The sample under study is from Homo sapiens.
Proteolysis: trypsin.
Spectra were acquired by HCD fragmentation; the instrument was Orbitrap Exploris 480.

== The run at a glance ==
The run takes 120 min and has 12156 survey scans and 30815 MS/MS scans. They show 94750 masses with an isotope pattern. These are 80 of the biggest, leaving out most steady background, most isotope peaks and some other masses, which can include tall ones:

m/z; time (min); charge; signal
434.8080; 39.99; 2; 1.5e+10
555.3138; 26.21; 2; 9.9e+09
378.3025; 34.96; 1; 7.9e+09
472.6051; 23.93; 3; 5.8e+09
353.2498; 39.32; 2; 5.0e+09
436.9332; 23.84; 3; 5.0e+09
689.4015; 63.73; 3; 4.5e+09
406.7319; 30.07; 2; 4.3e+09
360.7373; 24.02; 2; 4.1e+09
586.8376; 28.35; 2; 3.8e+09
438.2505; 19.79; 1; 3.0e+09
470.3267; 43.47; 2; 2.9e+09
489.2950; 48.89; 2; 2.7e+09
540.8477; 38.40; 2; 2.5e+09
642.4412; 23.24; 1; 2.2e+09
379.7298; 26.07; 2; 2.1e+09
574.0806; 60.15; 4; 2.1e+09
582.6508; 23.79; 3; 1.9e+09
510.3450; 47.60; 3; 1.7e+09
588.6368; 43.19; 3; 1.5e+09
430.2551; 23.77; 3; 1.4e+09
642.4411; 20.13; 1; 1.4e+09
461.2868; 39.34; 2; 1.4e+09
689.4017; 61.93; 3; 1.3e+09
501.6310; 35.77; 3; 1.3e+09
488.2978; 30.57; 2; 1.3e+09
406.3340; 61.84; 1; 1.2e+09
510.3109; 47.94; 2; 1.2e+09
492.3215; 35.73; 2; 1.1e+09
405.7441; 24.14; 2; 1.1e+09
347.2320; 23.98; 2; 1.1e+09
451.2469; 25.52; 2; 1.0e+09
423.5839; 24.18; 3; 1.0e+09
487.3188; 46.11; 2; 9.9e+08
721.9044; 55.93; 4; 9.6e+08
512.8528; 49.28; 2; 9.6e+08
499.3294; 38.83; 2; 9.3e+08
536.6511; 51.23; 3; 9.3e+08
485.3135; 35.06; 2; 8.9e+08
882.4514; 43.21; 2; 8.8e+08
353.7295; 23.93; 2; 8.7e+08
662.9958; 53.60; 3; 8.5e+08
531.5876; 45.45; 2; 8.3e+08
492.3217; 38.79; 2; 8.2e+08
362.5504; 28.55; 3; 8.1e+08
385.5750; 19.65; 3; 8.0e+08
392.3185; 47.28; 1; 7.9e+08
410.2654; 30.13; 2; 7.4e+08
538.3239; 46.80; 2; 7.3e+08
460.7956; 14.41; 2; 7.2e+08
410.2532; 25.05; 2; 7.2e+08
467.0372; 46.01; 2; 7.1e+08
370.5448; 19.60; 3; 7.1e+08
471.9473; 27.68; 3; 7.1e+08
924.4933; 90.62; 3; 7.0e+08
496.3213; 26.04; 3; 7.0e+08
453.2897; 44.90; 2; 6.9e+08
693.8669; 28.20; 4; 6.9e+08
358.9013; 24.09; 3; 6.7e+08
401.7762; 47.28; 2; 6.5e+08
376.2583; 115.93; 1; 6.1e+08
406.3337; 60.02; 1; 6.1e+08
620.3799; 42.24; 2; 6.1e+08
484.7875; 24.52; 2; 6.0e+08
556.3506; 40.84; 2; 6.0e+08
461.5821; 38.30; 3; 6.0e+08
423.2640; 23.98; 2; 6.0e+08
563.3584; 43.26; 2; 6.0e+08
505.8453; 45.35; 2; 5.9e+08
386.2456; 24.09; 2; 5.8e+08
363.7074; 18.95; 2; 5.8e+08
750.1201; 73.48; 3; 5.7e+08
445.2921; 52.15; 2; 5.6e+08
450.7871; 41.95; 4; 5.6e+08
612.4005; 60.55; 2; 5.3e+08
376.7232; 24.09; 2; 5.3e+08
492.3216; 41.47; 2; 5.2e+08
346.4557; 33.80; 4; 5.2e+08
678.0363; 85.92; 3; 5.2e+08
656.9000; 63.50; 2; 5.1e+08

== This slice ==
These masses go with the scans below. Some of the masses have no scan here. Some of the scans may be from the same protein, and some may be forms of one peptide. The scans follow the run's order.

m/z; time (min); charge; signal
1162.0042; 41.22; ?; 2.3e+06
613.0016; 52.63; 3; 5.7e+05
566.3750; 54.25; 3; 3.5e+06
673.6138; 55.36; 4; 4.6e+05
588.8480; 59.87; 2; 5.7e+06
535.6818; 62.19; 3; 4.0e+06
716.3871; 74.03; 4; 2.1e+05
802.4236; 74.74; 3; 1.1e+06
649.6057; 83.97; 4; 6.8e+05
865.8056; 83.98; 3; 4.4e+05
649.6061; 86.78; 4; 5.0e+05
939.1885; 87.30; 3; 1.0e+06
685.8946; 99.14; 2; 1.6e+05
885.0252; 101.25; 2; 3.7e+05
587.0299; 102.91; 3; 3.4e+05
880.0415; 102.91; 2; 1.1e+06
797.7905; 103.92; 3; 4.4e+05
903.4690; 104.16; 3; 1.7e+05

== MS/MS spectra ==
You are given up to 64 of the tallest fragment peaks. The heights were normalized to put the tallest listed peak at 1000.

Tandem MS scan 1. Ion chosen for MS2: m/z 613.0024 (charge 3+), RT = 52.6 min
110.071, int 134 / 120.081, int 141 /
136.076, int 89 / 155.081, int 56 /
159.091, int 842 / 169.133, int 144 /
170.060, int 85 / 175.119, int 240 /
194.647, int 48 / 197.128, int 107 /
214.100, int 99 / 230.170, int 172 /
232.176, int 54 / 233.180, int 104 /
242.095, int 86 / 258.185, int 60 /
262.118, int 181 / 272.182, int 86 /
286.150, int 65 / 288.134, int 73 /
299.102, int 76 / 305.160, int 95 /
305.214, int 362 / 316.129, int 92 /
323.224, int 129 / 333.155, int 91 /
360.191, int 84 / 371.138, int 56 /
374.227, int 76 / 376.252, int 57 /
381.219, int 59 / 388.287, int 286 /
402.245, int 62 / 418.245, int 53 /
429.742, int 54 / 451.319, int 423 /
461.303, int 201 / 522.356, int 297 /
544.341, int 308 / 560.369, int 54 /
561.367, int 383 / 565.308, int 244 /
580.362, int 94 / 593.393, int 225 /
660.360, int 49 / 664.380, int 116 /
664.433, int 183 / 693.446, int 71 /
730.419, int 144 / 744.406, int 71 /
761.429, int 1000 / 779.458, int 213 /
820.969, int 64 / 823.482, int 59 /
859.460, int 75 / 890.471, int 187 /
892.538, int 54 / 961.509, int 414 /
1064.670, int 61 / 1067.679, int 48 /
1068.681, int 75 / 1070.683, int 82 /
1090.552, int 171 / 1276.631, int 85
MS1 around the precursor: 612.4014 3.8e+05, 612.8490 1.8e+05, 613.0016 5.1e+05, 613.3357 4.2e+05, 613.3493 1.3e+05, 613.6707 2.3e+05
Plausible peptides:
1) QK[TMTpro]WEAEPVYVQR (near certain, 99%)
Source protein: Zinc-alpha-2-glycoprotein (AZGP1, P25311)
Ions assigned: 136.076 is Imm-Y, 159.091 is Imm-W, 169.133 is internal PV-CO, 175.119 is y1, 197.128 is internal PV, 272.182 is b2-H2O++, 286.150 is y2-NH3, 288.134 is internal WE-CO, 305.214 is whole tag, 316.129 is internal WE, 360.191 is internal PVY, 374.227 is b3++, 381.219 is y6++, 402.245 is y3, 429.742 is b4-H2O++, 544.341 is b2-NH3, 561.367 is b2, 565.308 is y4, 664.380 is y5, 730.419 is b3-NH3, 744.406 is y6-NH3, 761.429 is y6, 859.460 is b4-NH3, 890.471 is y7, 961.509 is y8, 1090.552 is y9, 1276.631 is y10

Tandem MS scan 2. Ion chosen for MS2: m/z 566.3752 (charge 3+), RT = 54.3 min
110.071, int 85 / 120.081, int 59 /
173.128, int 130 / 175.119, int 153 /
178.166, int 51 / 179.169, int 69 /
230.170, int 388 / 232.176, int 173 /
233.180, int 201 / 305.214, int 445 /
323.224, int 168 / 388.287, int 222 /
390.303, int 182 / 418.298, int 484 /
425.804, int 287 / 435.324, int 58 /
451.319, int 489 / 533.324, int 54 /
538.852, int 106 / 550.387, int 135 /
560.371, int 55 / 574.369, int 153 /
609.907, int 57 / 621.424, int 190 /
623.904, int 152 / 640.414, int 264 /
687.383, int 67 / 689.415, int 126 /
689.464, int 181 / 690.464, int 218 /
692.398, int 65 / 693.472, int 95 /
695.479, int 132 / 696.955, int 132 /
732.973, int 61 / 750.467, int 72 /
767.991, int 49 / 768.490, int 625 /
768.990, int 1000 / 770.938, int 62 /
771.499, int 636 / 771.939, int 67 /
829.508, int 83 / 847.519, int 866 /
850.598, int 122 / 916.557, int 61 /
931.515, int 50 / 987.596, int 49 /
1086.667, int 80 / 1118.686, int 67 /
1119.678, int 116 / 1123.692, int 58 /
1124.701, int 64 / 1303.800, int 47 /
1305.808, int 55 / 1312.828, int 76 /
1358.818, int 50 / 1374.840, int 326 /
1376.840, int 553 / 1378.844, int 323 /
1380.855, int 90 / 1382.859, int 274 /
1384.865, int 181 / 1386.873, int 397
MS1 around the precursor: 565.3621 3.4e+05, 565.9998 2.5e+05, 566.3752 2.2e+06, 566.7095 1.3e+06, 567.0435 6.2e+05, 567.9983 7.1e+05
Plausible peptides:
1) [TMTpro]-IK[TMTpro]PEAVK[TMTpro] (near certain, 99%)
Source protein: Galectin-10 (CLC, Q05315)
Ions assigned: 305.214 is whole tag, 390.303 is a1, 418.298 is b1, 425.804 is b2++, 451.319 is y1, 538.852 is b4++, 550.387 is y2, 560.371 is parent-H2O+++, 574.369 is b5++, 621.424 is y3, 623.904 is b6++, 640.414 is y6++, 750.467 is y4, 829.508 is y5-H2O, 847.519 is y5, 850.598 is b2

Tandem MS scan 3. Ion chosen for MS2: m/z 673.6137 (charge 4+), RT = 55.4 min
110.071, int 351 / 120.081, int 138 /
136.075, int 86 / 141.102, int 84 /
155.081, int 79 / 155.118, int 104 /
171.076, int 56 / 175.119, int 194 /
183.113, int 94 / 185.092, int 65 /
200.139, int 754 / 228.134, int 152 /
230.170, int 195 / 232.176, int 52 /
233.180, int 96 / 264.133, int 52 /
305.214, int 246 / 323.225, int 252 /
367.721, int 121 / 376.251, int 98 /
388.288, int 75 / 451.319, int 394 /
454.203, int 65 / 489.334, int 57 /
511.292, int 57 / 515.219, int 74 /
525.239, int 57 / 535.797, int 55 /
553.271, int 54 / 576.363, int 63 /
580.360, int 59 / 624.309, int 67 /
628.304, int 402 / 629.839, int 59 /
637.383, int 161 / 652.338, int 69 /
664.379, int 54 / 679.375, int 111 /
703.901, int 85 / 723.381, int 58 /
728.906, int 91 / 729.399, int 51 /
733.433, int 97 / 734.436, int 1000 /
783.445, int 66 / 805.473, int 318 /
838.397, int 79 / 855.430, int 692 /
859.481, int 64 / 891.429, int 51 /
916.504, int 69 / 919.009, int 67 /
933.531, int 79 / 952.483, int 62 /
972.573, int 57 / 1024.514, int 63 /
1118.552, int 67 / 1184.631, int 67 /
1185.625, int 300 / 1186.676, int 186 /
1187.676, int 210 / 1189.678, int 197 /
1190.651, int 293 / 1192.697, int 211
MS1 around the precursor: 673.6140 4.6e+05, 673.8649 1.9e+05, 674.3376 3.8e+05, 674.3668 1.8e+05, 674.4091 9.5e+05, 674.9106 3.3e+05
Plausible peptides:
1) NILDRQDPPSVVVTSHQAPGEK[TMTpro] (near certain, 99%)
Source protein: Zinc-alpha-2-glycoprotein (AZGP1, P25311)
Ions assigned: 110.071 is Imm-H, 155.081 is internal PG, 185.092 is internal PS, 200.139 is a2, 228.134 is b2, 305.214 is whole tag, 367.721 is y4++, 451.319 is y1, 454.203 is internal TSHQ, 515.219 is internal DRQD, 535.797 is y7++, 580.360 is y2, 629.839 is y9++, 637.383 is y3, 679.375 is y10++, 723.381 is b6-NH3, 728.906 is y11++, 734.436 is y4, 805.473 is y5, 838.397 is b7-NH3, 855.430 is b7, 916.504 is y6-NH3, 919.009 is y15++, 933.531 is y6, 952.483 is b8, 1118.552 is b10-H2O

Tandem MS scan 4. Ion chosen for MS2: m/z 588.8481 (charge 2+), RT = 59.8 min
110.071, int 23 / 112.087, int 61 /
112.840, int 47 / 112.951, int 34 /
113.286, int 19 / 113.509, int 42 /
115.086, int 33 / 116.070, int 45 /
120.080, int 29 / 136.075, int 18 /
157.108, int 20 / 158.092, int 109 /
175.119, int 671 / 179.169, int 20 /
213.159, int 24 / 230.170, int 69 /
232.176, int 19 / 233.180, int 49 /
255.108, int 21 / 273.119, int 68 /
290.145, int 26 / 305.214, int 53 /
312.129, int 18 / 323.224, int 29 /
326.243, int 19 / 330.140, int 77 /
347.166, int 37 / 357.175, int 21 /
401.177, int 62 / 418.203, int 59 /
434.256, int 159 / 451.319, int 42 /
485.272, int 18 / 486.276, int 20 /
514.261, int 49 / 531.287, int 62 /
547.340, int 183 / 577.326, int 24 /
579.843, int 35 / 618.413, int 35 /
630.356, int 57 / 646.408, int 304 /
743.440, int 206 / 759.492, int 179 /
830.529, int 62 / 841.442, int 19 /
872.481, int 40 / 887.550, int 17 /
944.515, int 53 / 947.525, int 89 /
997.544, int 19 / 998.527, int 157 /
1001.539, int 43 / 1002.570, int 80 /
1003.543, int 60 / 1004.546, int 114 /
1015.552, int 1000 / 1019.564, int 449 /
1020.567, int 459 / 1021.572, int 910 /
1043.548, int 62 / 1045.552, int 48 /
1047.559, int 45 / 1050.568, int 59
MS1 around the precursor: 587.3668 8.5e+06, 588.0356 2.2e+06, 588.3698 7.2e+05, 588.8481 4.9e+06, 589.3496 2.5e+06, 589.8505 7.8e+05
Plausible peptides:
1) [TMTpro]-ELVLAGN[Deamidated]R (near certain, 99%)
Source protein: Insulin-like growth factor-binding protein complex acid labile subunit (IGFALS, P35858)
Ions assigned: 112.087 is Imm-R-NH3, 157.108 is y1-H2O, 158.092 is y1-NH3, 175.119 is y1, 273.119 is y2-NH3, 290.145 is y2, 305.214 is whole tag, 326.243 is internal LVL, 330.140 is y3-NH3, 347.166 is y3, 357.175 is internal LAGN[Deamidated], 401.177 is y4-NH3, 418.203 is y4, 434.256 is b1, 514.261 is y5-NH3, 531.287 is y5, 547.340 is b2, 579.843 is parent-H2O++, 618.413 is a3, 630.356 is y6, 646.408 is b3, 743.440 is y7, 759.492 is b4, 830.529 is b5, 887.550 is b6, 1002.570 is b7

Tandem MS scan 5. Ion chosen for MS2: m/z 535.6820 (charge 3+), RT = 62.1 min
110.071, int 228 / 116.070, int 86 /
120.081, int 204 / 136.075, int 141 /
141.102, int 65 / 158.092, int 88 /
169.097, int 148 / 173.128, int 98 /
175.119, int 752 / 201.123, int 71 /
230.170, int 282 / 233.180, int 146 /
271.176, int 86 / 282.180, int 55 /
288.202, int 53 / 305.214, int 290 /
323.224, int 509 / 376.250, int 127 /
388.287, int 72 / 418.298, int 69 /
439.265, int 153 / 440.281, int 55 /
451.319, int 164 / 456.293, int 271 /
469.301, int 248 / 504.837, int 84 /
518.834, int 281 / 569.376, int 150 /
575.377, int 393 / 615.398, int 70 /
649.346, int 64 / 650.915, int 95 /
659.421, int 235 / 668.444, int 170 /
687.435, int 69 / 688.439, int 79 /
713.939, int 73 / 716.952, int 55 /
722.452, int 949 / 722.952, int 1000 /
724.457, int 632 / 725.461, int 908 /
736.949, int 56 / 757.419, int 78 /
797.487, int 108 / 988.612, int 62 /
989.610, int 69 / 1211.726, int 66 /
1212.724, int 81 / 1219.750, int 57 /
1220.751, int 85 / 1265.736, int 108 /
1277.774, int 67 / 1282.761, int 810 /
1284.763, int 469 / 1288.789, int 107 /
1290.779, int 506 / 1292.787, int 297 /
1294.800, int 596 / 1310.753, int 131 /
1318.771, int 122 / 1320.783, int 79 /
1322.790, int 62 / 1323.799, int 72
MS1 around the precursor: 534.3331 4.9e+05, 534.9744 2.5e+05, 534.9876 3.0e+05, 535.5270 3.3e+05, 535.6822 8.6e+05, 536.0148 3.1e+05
Plausible peptides:
1) [TMTpro]-AK[TMTpro]EVLPAIR (near certain, 99%)
Source protein: Sulfhydryl oxidase 1 (QSOX1, O00391)
Ions assigned: 158.092 is y1-NH3, 175.119 is y1, 271.176 is y2-NH3, 282.180 is internal LPA, 288.202 is y2, 305.214 is whole tag, 376.250 is b1, 439.265 is y4-NH3, 456.293 is y4, 469.301 is b3++, 518.834 is b4++, 569.376 is y5, 575.377 is b5++, 615.398 is y8++, 659.421 is b7++, 668.444 is y6, 797.487 is y7

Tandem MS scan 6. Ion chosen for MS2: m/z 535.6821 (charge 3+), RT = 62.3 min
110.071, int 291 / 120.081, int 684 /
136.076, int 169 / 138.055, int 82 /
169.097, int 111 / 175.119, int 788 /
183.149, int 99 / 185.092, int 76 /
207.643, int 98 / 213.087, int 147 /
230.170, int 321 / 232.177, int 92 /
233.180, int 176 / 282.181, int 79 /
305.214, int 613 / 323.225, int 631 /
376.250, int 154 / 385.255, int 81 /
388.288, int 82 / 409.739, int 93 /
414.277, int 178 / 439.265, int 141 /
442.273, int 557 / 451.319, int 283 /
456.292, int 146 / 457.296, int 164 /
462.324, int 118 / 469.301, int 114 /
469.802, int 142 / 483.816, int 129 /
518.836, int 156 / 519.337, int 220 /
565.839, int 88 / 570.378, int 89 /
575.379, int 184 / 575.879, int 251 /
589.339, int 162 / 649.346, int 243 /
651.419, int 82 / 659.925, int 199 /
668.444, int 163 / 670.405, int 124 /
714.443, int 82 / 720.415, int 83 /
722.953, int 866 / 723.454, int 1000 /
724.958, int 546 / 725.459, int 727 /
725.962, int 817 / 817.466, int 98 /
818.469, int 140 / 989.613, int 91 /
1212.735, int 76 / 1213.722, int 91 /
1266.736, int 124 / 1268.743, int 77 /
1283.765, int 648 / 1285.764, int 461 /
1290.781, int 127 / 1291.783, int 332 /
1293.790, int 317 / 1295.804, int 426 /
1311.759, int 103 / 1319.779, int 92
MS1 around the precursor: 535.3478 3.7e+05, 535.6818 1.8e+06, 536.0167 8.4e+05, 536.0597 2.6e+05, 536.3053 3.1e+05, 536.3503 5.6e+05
The same precursor as scan 5 and at about the same time. The peaks in common include that scan's b1, b3++, b4++, b5++, y1, y4 and y6.
Plausible peptides:
1) [TMTpro]-AK[TMTpro]EVLPAIR (very likely, 90%)
Source protein: Sulfhydryl oxidase 1 (QSOX1, O00391)
Ions assigned: 175.119 is y1, 305.214 is whole tag, 376.250 is b1, 439.265 is y4-NH3, 456.292 is y4, 469.301 is b3++, 518.836 is b4++, 575.379 is b5++, 575.879 is b5++ isotope, 651.419 is y6-NH3, 668.444 is y6

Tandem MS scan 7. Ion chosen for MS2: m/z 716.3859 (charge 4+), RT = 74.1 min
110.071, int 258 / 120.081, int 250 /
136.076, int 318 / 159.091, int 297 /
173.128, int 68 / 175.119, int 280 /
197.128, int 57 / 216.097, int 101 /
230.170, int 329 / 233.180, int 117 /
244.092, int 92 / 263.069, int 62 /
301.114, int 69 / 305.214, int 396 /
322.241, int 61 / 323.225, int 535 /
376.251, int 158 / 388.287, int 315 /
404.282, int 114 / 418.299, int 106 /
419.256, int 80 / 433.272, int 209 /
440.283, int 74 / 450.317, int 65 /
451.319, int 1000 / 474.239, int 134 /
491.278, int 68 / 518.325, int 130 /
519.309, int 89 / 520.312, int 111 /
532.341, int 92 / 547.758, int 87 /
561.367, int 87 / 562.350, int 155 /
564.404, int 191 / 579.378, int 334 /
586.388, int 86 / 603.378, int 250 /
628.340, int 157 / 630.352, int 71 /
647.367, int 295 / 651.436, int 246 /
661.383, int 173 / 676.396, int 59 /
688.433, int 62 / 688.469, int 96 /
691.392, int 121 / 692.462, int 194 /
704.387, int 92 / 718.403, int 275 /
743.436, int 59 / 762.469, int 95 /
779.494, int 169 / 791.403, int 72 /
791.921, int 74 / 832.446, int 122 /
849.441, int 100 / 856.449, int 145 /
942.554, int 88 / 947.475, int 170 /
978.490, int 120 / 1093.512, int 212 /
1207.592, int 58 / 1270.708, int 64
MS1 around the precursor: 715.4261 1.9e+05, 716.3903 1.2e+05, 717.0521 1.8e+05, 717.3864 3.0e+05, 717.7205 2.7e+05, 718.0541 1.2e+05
Plausible peptides:
1) [TMTpro]-QVEGMEDWK[TMTpro]QDSQLQK[TMTpro] picked at isotope +1 (near certain, 98%)
Source protein: Zinc-alpha-2-glycoprotein (AZGP1, P25311)
Ions assigned: 159.091 is Imm-W, 305.214 is whole tag, 433.272 is b1, 451.319 is y1, 532.341 is b2, 561.367 is y2-H2O, 562.350 is y2-NH3, 579.378 is y2, 661.383 is b3, 676.396 is internal K[TMTpro]QD, 692.462 is y3, 718.403 is b4, 849.441 is b5, 856.449 is b9++, 978.490 is b6, 1093.512 is b7

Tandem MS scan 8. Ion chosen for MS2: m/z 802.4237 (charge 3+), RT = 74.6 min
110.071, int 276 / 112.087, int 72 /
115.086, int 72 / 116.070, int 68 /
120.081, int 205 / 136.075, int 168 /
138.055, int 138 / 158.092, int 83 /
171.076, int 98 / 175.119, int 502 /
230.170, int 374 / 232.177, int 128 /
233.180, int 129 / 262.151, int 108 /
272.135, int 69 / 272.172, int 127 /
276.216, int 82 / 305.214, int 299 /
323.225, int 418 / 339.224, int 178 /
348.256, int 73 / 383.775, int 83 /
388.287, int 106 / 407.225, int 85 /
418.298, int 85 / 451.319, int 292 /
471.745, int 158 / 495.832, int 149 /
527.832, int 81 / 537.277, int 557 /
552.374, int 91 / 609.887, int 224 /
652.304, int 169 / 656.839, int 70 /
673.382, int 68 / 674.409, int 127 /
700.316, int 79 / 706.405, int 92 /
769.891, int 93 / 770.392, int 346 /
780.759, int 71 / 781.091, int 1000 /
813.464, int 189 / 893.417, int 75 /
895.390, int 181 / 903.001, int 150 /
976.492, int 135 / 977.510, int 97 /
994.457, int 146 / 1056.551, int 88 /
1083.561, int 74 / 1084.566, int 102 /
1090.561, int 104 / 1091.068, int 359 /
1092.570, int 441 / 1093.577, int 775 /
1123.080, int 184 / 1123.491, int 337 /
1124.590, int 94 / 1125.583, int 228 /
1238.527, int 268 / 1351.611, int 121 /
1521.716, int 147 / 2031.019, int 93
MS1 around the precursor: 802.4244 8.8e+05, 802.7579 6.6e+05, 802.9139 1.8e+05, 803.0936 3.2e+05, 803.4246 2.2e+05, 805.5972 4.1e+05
Plausible peptides:
1) [TMTpro]-M[Oxidation]K[TMTpro]GLIDEVN[Deamidated]QDFTNR (likely, 70%)
2) [TMTpro]-M[Oxidation]K[TMTpro]GLIDEVNQ[Deamidated]DFTNR (long shot, 30%)
Source protein: Fibrinogen alpha chain (FGA, P02671)
Ions assigned for the first candidate: 112.087 is Imm-R-NH3, 120.081 is Imm-F, 158.092 is y1-NH3, 175.119 is y1, 272.135 is y2-NH3, 305.214 is whole tag, 527.832 is b4++, 537.277 is y4, 652.304 is y5, 706.405 is b7++, 781.091 is parent-CH4SO+++, 813.464 is b9++, 895.390 is y7, 977.510 is y14++, 994.457 is y8, 1123.491 is y9, 1238.527 is y10, 1351.611 is y11, 1521.716 is y13

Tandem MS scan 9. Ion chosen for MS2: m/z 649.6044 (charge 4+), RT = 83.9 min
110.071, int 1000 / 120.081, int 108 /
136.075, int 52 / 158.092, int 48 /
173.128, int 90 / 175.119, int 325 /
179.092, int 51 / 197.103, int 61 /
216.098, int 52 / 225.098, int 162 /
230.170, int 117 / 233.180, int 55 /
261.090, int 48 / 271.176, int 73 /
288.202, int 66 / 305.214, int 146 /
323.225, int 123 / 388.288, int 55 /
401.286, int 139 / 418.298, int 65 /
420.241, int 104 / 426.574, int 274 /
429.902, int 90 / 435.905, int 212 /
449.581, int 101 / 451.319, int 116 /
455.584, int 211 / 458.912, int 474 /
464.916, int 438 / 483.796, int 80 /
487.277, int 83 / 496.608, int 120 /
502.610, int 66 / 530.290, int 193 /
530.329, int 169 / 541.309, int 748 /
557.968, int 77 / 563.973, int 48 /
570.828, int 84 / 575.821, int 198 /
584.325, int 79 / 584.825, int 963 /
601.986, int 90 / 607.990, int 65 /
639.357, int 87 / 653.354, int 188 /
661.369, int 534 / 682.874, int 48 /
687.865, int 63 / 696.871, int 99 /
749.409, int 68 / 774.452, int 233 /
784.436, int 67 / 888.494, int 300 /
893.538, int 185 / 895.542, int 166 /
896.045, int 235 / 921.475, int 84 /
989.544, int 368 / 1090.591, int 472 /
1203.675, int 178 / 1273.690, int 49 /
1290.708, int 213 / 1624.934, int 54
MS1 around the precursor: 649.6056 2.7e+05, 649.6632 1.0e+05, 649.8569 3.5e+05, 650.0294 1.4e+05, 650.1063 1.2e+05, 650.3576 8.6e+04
Plausible peptides:
1) [TMTpro]-N[Deamidated]NK[TMTpro]DSHSLTTNIMEILR (very likely, 85%)
2) [TMTpro]-NN[Deamidated]K[TMTpro]DSHSLTTNIMEILR (long shot, 10%)
Source protein: Fibrinogen alpha chain (FGA, P02671)
Ions assigned for the first candidate: 110.071 is Imm-H, 158.092 is y1-NH3, 175.119 is y1, 197.103 is internal SH-CO, 216.098 is internal TN, 225.098 is internal SH, 261.090 is internal ME, 271.176 is y2-NH3, 288.202 is y2, 305.214 is whole tag, 401.286 is y3, 420.241 is b1, 435.905 is b6+++, 464.916 is b7+++, 483.796 is b3++, 502.610 is b8+++, 530.329 is y4, 541.309 is b4++, 575.821 is b5-H2O++, 584.825 is b5++, 607.990 is b11+++, 653.354 is b6++, 661.369 is y5, 687.865 is b7-H2O++, 696.871 is b7++, 749.409 is internal NK[TMTpro]DS, 774.452 is y6, 888.494 is y7, 989.544 is y8, 1090.591 is y9, 1203.675 is y10, 1273.690 is y11-NH3, 1290.708 is y11

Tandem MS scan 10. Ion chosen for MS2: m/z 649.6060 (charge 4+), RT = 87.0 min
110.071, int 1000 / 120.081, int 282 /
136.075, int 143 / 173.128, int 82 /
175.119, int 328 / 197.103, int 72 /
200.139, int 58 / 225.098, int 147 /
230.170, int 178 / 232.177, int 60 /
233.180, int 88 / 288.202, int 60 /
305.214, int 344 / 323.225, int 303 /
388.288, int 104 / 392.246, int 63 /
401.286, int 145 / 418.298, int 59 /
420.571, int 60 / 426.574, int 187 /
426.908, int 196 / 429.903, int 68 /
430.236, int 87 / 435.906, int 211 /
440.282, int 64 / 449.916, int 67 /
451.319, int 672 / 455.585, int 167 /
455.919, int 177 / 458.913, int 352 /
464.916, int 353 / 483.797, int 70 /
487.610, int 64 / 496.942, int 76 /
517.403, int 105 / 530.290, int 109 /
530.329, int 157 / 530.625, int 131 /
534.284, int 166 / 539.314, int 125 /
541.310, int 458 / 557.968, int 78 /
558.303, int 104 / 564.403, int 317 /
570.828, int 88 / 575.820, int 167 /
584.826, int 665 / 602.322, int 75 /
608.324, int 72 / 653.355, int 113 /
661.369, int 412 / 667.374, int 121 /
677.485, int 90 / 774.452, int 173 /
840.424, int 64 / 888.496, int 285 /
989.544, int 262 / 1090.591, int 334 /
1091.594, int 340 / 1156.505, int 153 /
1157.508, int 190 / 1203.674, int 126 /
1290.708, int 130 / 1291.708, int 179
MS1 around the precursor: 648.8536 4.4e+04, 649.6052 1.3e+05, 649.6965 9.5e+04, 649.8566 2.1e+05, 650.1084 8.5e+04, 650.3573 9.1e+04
Same precursor as scan 9, but 3 min later. A modification may sit on another residue here, which would move the fragments between the two sites. The peaks in common include scan 9's y4, y5, y6, y7, y8, y9, y10 and y11.
Plausible peptides:
1) [TMTpro]-NN[Deamidated]K[TMTpro]DSHSLTTNIMEILR (likely, 75%)
2) [TMTpro]-N[Deamidated]NK[TMTpro]DSHSLTTNIMEILR (long shot, 20%)
Source protein: Fibrinogen alpha chain (FGA, P02671)
Ions assigned for the first candidate: 110.071 is Imm-H, 175.119 is y1, 197.103 is internal SH-CO, 225.098 is internal SH, 288.202 is y2, 305.214 is whole tag, 401.286 is y3, 435.906 is b6+++, 464.916 is b7+++, 483.797 is b3++, 530.329 is y4, 534.284 is b2, 541.310 is b4++, 575.820 is b5-H2O++, 584.826 is b5++, 653.355 is b6++, 661.369 is y5, 774.452 is y6, 888.496 is y7, 989.544 is y8, 1090.591 is y9, 1091.594 is y9 isotope, 1203.674 is y10, 1290.708 is y11, 1291.708 is y11 isotope

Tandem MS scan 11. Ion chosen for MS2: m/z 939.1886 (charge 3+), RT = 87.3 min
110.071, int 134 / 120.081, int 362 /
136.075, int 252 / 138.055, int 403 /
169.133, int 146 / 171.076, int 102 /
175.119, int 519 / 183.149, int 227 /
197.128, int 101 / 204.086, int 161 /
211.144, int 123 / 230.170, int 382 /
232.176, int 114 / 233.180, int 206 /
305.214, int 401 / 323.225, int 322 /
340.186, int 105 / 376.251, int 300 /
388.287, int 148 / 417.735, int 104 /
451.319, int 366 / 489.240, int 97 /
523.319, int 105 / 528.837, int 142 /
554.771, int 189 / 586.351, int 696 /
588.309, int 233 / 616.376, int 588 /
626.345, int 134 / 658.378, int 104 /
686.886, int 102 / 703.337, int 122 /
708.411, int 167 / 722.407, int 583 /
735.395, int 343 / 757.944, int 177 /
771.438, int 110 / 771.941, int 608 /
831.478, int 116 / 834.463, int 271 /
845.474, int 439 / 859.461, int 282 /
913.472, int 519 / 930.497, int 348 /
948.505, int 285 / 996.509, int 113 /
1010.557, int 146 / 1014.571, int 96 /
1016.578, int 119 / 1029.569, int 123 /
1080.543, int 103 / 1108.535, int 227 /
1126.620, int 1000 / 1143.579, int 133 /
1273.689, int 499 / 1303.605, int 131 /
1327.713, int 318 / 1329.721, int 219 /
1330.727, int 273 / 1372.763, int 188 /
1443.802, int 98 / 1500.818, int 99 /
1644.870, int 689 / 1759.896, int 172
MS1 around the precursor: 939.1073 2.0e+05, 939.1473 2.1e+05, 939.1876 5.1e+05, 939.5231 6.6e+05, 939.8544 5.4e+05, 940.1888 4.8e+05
Plausible peptides:
1) [TMTpro]-AFTK[TMTpro]N[Deamidated]GSGAVFPVAGADVQTLR (near certain, 99%)
Source protein: Sulfhydryl oxidase 1 (QSOX1, O00391)
Ions assigned: 120.081 is Imm-F, 169.133 is internal PV-CO, 175.119 is y1, 197.128 is internal PV, 305.214 is whole tag, 376.251 is b1, 523.319 is b2, 528.837 is b4++, 586.351 is b5++, 616.376 is y5, 658.378 is b7++, 686.886 is b8++, 722.407 is b9++, 771.941 is b10++, 845.474 is b11++, 859.461 is y8, 913.472 is y9-NH3, 930.497 is y9, 1029.569 is y10, 1126.620 is y11, 1273.689 is y12, 1372.763 is b8, 1443.802 is b9, 1500.818 is y15, 1644.870 is y17, 1759.896 is y18

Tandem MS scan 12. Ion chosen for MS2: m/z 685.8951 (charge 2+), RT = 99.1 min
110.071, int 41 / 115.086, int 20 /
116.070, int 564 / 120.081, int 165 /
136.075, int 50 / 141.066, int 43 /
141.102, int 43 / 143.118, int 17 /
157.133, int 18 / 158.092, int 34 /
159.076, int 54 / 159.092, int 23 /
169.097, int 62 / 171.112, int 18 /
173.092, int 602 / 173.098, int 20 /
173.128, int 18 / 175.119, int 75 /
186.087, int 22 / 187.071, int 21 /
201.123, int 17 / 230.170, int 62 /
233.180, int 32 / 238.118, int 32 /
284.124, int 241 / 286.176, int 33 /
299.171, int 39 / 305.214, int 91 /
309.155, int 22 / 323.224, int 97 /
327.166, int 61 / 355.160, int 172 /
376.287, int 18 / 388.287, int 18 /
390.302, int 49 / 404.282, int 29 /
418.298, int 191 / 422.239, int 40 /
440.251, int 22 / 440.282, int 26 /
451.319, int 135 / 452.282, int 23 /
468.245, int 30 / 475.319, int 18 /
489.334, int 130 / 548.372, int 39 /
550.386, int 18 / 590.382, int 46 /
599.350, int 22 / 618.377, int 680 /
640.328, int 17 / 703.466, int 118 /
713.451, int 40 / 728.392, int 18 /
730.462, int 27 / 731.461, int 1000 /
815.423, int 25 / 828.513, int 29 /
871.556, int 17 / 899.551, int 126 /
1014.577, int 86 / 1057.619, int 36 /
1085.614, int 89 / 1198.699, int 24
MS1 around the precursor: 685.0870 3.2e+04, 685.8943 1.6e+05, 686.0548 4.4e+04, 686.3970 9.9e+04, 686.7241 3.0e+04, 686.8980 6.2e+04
Plausible peptides:
1) [TMTpro]-LAELPADALGP (near certain, 99%)
Source protein: Insulin-like growth factor-binding protein complex acid labile subunit (IGFALS, P35858)
Ions assigned: 116.070 is y1, 141.102 is internal PA-CO, 143.118 is internal LG-CO, 159.076 is internal AD-CO, 169.097 is internal PA, 171.112 is internal LG, 173.092 is y2, 187.071 is internal AD, 284.124 is internal PAD, 286.176 is y3, 305.214 is whole tag, 355.160 is internal PADA, 390.302 is a1, 418.298 is b1, 468.245 is internal PADAL, 489.334 is b2, 590.382 is a3, 618.377 is b3, 640.328 is y7, 703.466 is a4, 713.451 is b4-H2O, 731.461 is b4, 828.513 is b5, 871.556 is a6, 899.551 is b6, 1014.577 is b7, 1057.619 is a8, 1085.614 is b8, 1198.699 is b9

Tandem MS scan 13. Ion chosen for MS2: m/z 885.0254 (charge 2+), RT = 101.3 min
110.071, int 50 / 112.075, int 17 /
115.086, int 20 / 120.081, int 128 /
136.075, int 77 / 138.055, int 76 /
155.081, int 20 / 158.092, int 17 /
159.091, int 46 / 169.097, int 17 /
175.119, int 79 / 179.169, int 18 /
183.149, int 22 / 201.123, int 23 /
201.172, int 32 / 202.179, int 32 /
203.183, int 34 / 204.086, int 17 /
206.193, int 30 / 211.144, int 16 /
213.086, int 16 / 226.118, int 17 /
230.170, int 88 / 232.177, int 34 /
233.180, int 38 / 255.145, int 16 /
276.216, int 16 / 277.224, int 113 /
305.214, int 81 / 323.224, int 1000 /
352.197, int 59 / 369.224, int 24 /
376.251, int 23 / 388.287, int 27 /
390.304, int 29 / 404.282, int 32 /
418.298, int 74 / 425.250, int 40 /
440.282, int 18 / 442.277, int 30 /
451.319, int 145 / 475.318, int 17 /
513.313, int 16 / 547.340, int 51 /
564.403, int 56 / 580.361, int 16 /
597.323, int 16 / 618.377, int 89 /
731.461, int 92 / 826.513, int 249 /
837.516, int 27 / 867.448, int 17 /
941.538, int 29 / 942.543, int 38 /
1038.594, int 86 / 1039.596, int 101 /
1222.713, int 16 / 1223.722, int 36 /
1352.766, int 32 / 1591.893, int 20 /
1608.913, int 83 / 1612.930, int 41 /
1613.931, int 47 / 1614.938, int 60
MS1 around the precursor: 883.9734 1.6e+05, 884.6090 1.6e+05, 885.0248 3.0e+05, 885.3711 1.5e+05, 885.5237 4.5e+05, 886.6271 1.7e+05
Plausible peptides:
1) [TMTpro]-LEALPN[Deamidated]SLLAPLGR (near certain, 99%)
Source protein: Insulin-like growth factor-binding protein complex acid labile subunit (IGFALS, P35858)
Ions assigned: 158.092 is y1-NH3, 175.119 is y1, 305.214 is whole tag, 390.304 is a1, 418.298 is b1, 425.250 is y4-NH3, 442.277 is y4, 513.313 is y5, 547.340 is b2, 597.323 is internal PN[Deamidated]SLLA, 618.377 is b3, 731.461 is b4, 826.513 is y8, 941.538 is y9, 1038.594 is y10, 1039.596 is y10 isotope, 1222.713 is y12

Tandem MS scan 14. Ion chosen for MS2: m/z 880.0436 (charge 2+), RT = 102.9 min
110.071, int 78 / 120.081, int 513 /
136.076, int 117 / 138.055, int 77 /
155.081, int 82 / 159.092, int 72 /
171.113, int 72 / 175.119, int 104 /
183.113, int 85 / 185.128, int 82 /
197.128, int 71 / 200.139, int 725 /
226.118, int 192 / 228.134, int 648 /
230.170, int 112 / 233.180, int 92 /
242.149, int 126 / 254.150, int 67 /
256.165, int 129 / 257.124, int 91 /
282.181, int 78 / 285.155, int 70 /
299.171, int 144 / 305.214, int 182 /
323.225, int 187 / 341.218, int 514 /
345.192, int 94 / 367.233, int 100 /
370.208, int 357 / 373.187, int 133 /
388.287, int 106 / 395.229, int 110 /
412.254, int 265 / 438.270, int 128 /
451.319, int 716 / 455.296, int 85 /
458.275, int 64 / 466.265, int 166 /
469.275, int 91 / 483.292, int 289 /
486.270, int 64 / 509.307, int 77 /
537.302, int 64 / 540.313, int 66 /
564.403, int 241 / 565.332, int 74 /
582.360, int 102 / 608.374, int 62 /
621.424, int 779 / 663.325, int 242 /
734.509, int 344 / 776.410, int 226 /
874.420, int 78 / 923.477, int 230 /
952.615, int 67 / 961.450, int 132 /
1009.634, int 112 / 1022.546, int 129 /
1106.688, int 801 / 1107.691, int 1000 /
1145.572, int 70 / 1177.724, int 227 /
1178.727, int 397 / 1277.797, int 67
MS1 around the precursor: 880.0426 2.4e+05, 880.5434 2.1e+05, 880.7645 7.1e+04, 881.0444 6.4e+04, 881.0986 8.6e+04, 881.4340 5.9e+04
Plausible peptides:
1) NLIAAVAPGAFLGLK[TMTpro] (near certain, 99%)
Source protein: Insulin-like growth factor-binding protein complex acid labile subunit (IGFALS, P35858)
Ions assigned: 120.081 is Imm-F, 155.081 is internal PG, 171.113 is internal AV, 185.128 is internal IA, 200.139 is a2, 226.118 is internal APG, 228.134 is b2, 242.149 is internal AAV, 256.165 is internal IAA, 305.214 is whole tag, 341.218 is b3, 373.187 is internal PGAF, 395.229 is b4-NH3, 412.254 is b4, 451.319 is y1, 455.296 is a5, 466.265 is b5-NH3, 483.292 is b5, 486.270 is internal PGAFL, 564.403 is y2, 565.332 is b6-NH3, 582.360 is b6, 621.424 is y3, 734.509 is y4, 952.615 is y6, 1009.634 is y7, 1106.688 is y8, 1107.691 is y8 isotope, 1177.724 is y9

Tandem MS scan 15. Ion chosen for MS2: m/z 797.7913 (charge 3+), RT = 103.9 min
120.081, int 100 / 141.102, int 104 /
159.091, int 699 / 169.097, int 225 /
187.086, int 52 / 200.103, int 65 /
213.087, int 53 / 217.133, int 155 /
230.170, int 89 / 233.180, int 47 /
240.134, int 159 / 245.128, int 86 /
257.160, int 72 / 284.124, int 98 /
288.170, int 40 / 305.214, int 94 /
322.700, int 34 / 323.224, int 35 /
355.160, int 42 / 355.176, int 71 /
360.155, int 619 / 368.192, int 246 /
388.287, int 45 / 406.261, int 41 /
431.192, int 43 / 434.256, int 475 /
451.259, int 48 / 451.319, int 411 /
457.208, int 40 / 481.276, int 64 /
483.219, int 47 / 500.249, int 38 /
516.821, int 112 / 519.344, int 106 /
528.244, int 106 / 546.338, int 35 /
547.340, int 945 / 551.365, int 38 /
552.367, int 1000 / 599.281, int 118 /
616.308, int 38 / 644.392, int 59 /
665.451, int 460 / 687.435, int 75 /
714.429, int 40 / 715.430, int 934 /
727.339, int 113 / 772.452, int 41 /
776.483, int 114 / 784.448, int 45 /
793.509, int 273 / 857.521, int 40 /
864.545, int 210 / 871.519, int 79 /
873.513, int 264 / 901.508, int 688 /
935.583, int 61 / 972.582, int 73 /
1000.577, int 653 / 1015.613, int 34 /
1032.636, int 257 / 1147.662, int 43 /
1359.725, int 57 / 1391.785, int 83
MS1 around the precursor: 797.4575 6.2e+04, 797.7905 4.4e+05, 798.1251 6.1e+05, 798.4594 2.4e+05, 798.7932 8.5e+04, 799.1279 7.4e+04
Plausible peptides:
1) [TMTpro]-EIPAWVPFDPAAQITK[TMTpro] (near certain, 99%)
Source protein: Zinc-alpha-2-glycoprotein (AZGP1, P25311)
Ions assigned: 120.081 is Imm-F, 141.102 is internal PA-CO, 159.091 is Imm-W, 169.097 is internal PA, 200.103 is internal AQ, 213.087 is internal DP, 217.133 is internal PF-CO, 240.134 is internal PAA, 245.128 is internal PF, 284.124 is internal DPA, 305.214 is whole tag, 355.160 is internal DPAA, 355.176 is internal PAW, 360.155 is internal PFD, 368.192 is internal PAAQ, 406.261 is a1, 431.192 is internal FDPA, 434.256 is b1, 451.319 is y1, 457.208 is internal PFDP, 481.276 is internal PAAQI, 516.821 is y7++, 519.344 is a2, 528.244 is internal PFDPA, 547.340 is b2, 552.367 is y2, 599.281 is internal PFDPAA, 644.392 is b3, 665.451 is y3, 687.435 is a4, 715.430 is b4, 776.483 is y4-NH3, 793.509 is y4, 864.545 is y5, 873.513 is a5, 901.508 is b5, 935.583 is y6, 972.582 is a6, 1000.577 is b6, 1015.613 is y7-NH3, 1032.636 is y7, 1147.662 is y8, 1359.725 is b9, 1391.785 is y10

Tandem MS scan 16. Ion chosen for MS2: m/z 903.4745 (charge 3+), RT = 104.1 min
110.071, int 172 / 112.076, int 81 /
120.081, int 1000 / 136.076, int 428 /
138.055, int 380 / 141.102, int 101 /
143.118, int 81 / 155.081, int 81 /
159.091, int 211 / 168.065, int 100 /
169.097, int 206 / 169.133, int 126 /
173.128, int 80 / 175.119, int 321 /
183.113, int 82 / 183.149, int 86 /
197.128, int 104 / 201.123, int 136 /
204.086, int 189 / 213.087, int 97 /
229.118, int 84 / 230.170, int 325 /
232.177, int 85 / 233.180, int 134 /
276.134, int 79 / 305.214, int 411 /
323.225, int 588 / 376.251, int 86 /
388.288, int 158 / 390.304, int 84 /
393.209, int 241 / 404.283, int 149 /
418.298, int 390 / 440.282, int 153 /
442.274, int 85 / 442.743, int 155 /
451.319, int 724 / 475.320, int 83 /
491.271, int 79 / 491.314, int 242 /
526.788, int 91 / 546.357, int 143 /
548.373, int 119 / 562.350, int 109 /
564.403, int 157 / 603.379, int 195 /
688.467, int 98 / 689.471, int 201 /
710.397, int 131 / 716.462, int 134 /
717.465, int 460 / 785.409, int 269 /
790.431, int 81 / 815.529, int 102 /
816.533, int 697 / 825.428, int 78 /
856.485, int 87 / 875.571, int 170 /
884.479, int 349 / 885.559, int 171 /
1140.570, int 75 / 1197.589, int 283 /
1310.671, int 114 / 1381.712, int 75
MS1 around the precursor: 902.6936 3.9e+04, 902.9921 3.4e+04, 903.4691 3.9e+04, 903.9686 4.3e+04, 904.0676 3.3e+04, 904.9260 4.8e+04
Plausible peptides:
1) [TMTpro]-HVEDVPAFQALGSLN[Deamidated]DLQFFR (very likely, 95%)
Source protein: Zinc-alpha-2-glycoprotein (AZGP1, P25311)
Ions assigned: 110.071 is Imm-H, 120.081 is Imm-F, 175.119 is y1, 305.214 is whole tag, 393.209 is b4++, 442.274 is b1, 442.743 is b5++, 491.271 is b6++, 526.788 is b7++, 710.397 is y5, 785.409 is b4, 825.428 is y6, 856.485 is a5, 884.479 is b5, 1140.570 is y9, 1197.589 is y10, 1310.671 is y11, 1381.712 is y12

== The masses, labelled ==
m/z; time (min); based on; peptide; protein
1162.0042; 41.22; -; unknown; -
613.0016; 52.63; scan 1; QK[TMTpro]WEAEPVYVQR; AZGP1
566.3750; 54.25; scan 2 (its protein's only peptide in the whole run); [TMTpro]-IK[TMTpro]PEAVK[TMTpro]; CLC (rests on one peptide)
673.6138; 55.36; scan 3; NILDRQDPPSVVVTSHQAPGEK[TMTpro]; AZGP1
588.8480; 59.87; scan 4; [TMTpro]-ELVLAGN[Deamidated]R; IGFALS
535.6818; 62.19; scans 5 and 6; [TMTpro]-AK[TMTpro]EVLPAIR; QSOX1
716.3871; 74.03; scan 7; [TMTpro]-QVEGMEDWK[TMTpro]QDSQLQK[TMTpro] picked at isotope +1; AZGP1
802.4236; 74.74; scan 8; [TMTpro]-M[Oxidation]K[TMTpro]GLIDEVN[Deamidated]QDFTNR (site uncertain); FGA
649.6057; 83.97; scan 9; [TMTpro]-N[Deamidated]NK[TMTpro]DSHSLTTNIMEILR (site uncertain); FGA
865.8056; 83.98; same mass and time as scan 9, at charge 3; [TMTpro]-N[Deamidated]NK[TMTpro]DSHSLTTNIMEILR (site uncertain); FGA
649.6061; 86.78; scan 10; [TMTpro]-NN[Deamidated]K[TMTpro]DSHSLTTNIMEILR (site uncertain); FGA
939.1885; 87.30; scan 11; [TMTpro]-AFTK[TMTpro]N[Deamidated]GSGAVFPVAGADVQTLR; QSOX1
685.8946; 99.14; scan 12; [TMTpro]-LAELPADALGP; IGFALS
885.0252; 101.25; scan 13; [TMTpro]-LEALPN[Deamidated]SLLAPLGR; IGFALS
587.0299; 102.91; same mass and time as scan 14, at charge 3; NLIAAVAPGAFLGLK[TMTpro]; IGFALS
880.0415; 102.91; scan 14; NLIAAVAPGAFLGLK[TMTpro]; IGFALS
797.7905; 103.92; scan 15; [TMTpro]-EIPAWVPFDPAAQITK[TMTpro]; AZGP1
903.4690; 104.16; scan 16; [TMTpro]-HVEDVPAFQALGSLN[Deamidated]DLQFFR; AZGP1

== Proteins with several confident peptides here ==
- Scans 1, 3, 7, 15 and 16: 5 peptides of Zinc-alpha-2-glycoprotein (AZGP1, P25311). These scans cover residues 40-60, 76-91, 150-177 and 199-220 of its 298 residues.
- Scans 4, 12, 13 and 14: 4 peptides of Insulin-like growth factor-binding protein complex acid labile subunit (IGFALS, P35858). These scans cover residues 198-205, 252-266, 470-480 and 494-507 of its 605 residues.
- Scans 5, 6 and 11: 2 peptides of Sulfhydryl oxidase 1 (QSOX1, O00391). These scans cover residues 126-147 and 432-440 of its 747 residues.
- Scans 8, 9 and 10: 2 peptides of Fibrinogen alpha chain (FGA, P02671). These scans cover residues 70-84 and 98-114 of its 866 residues.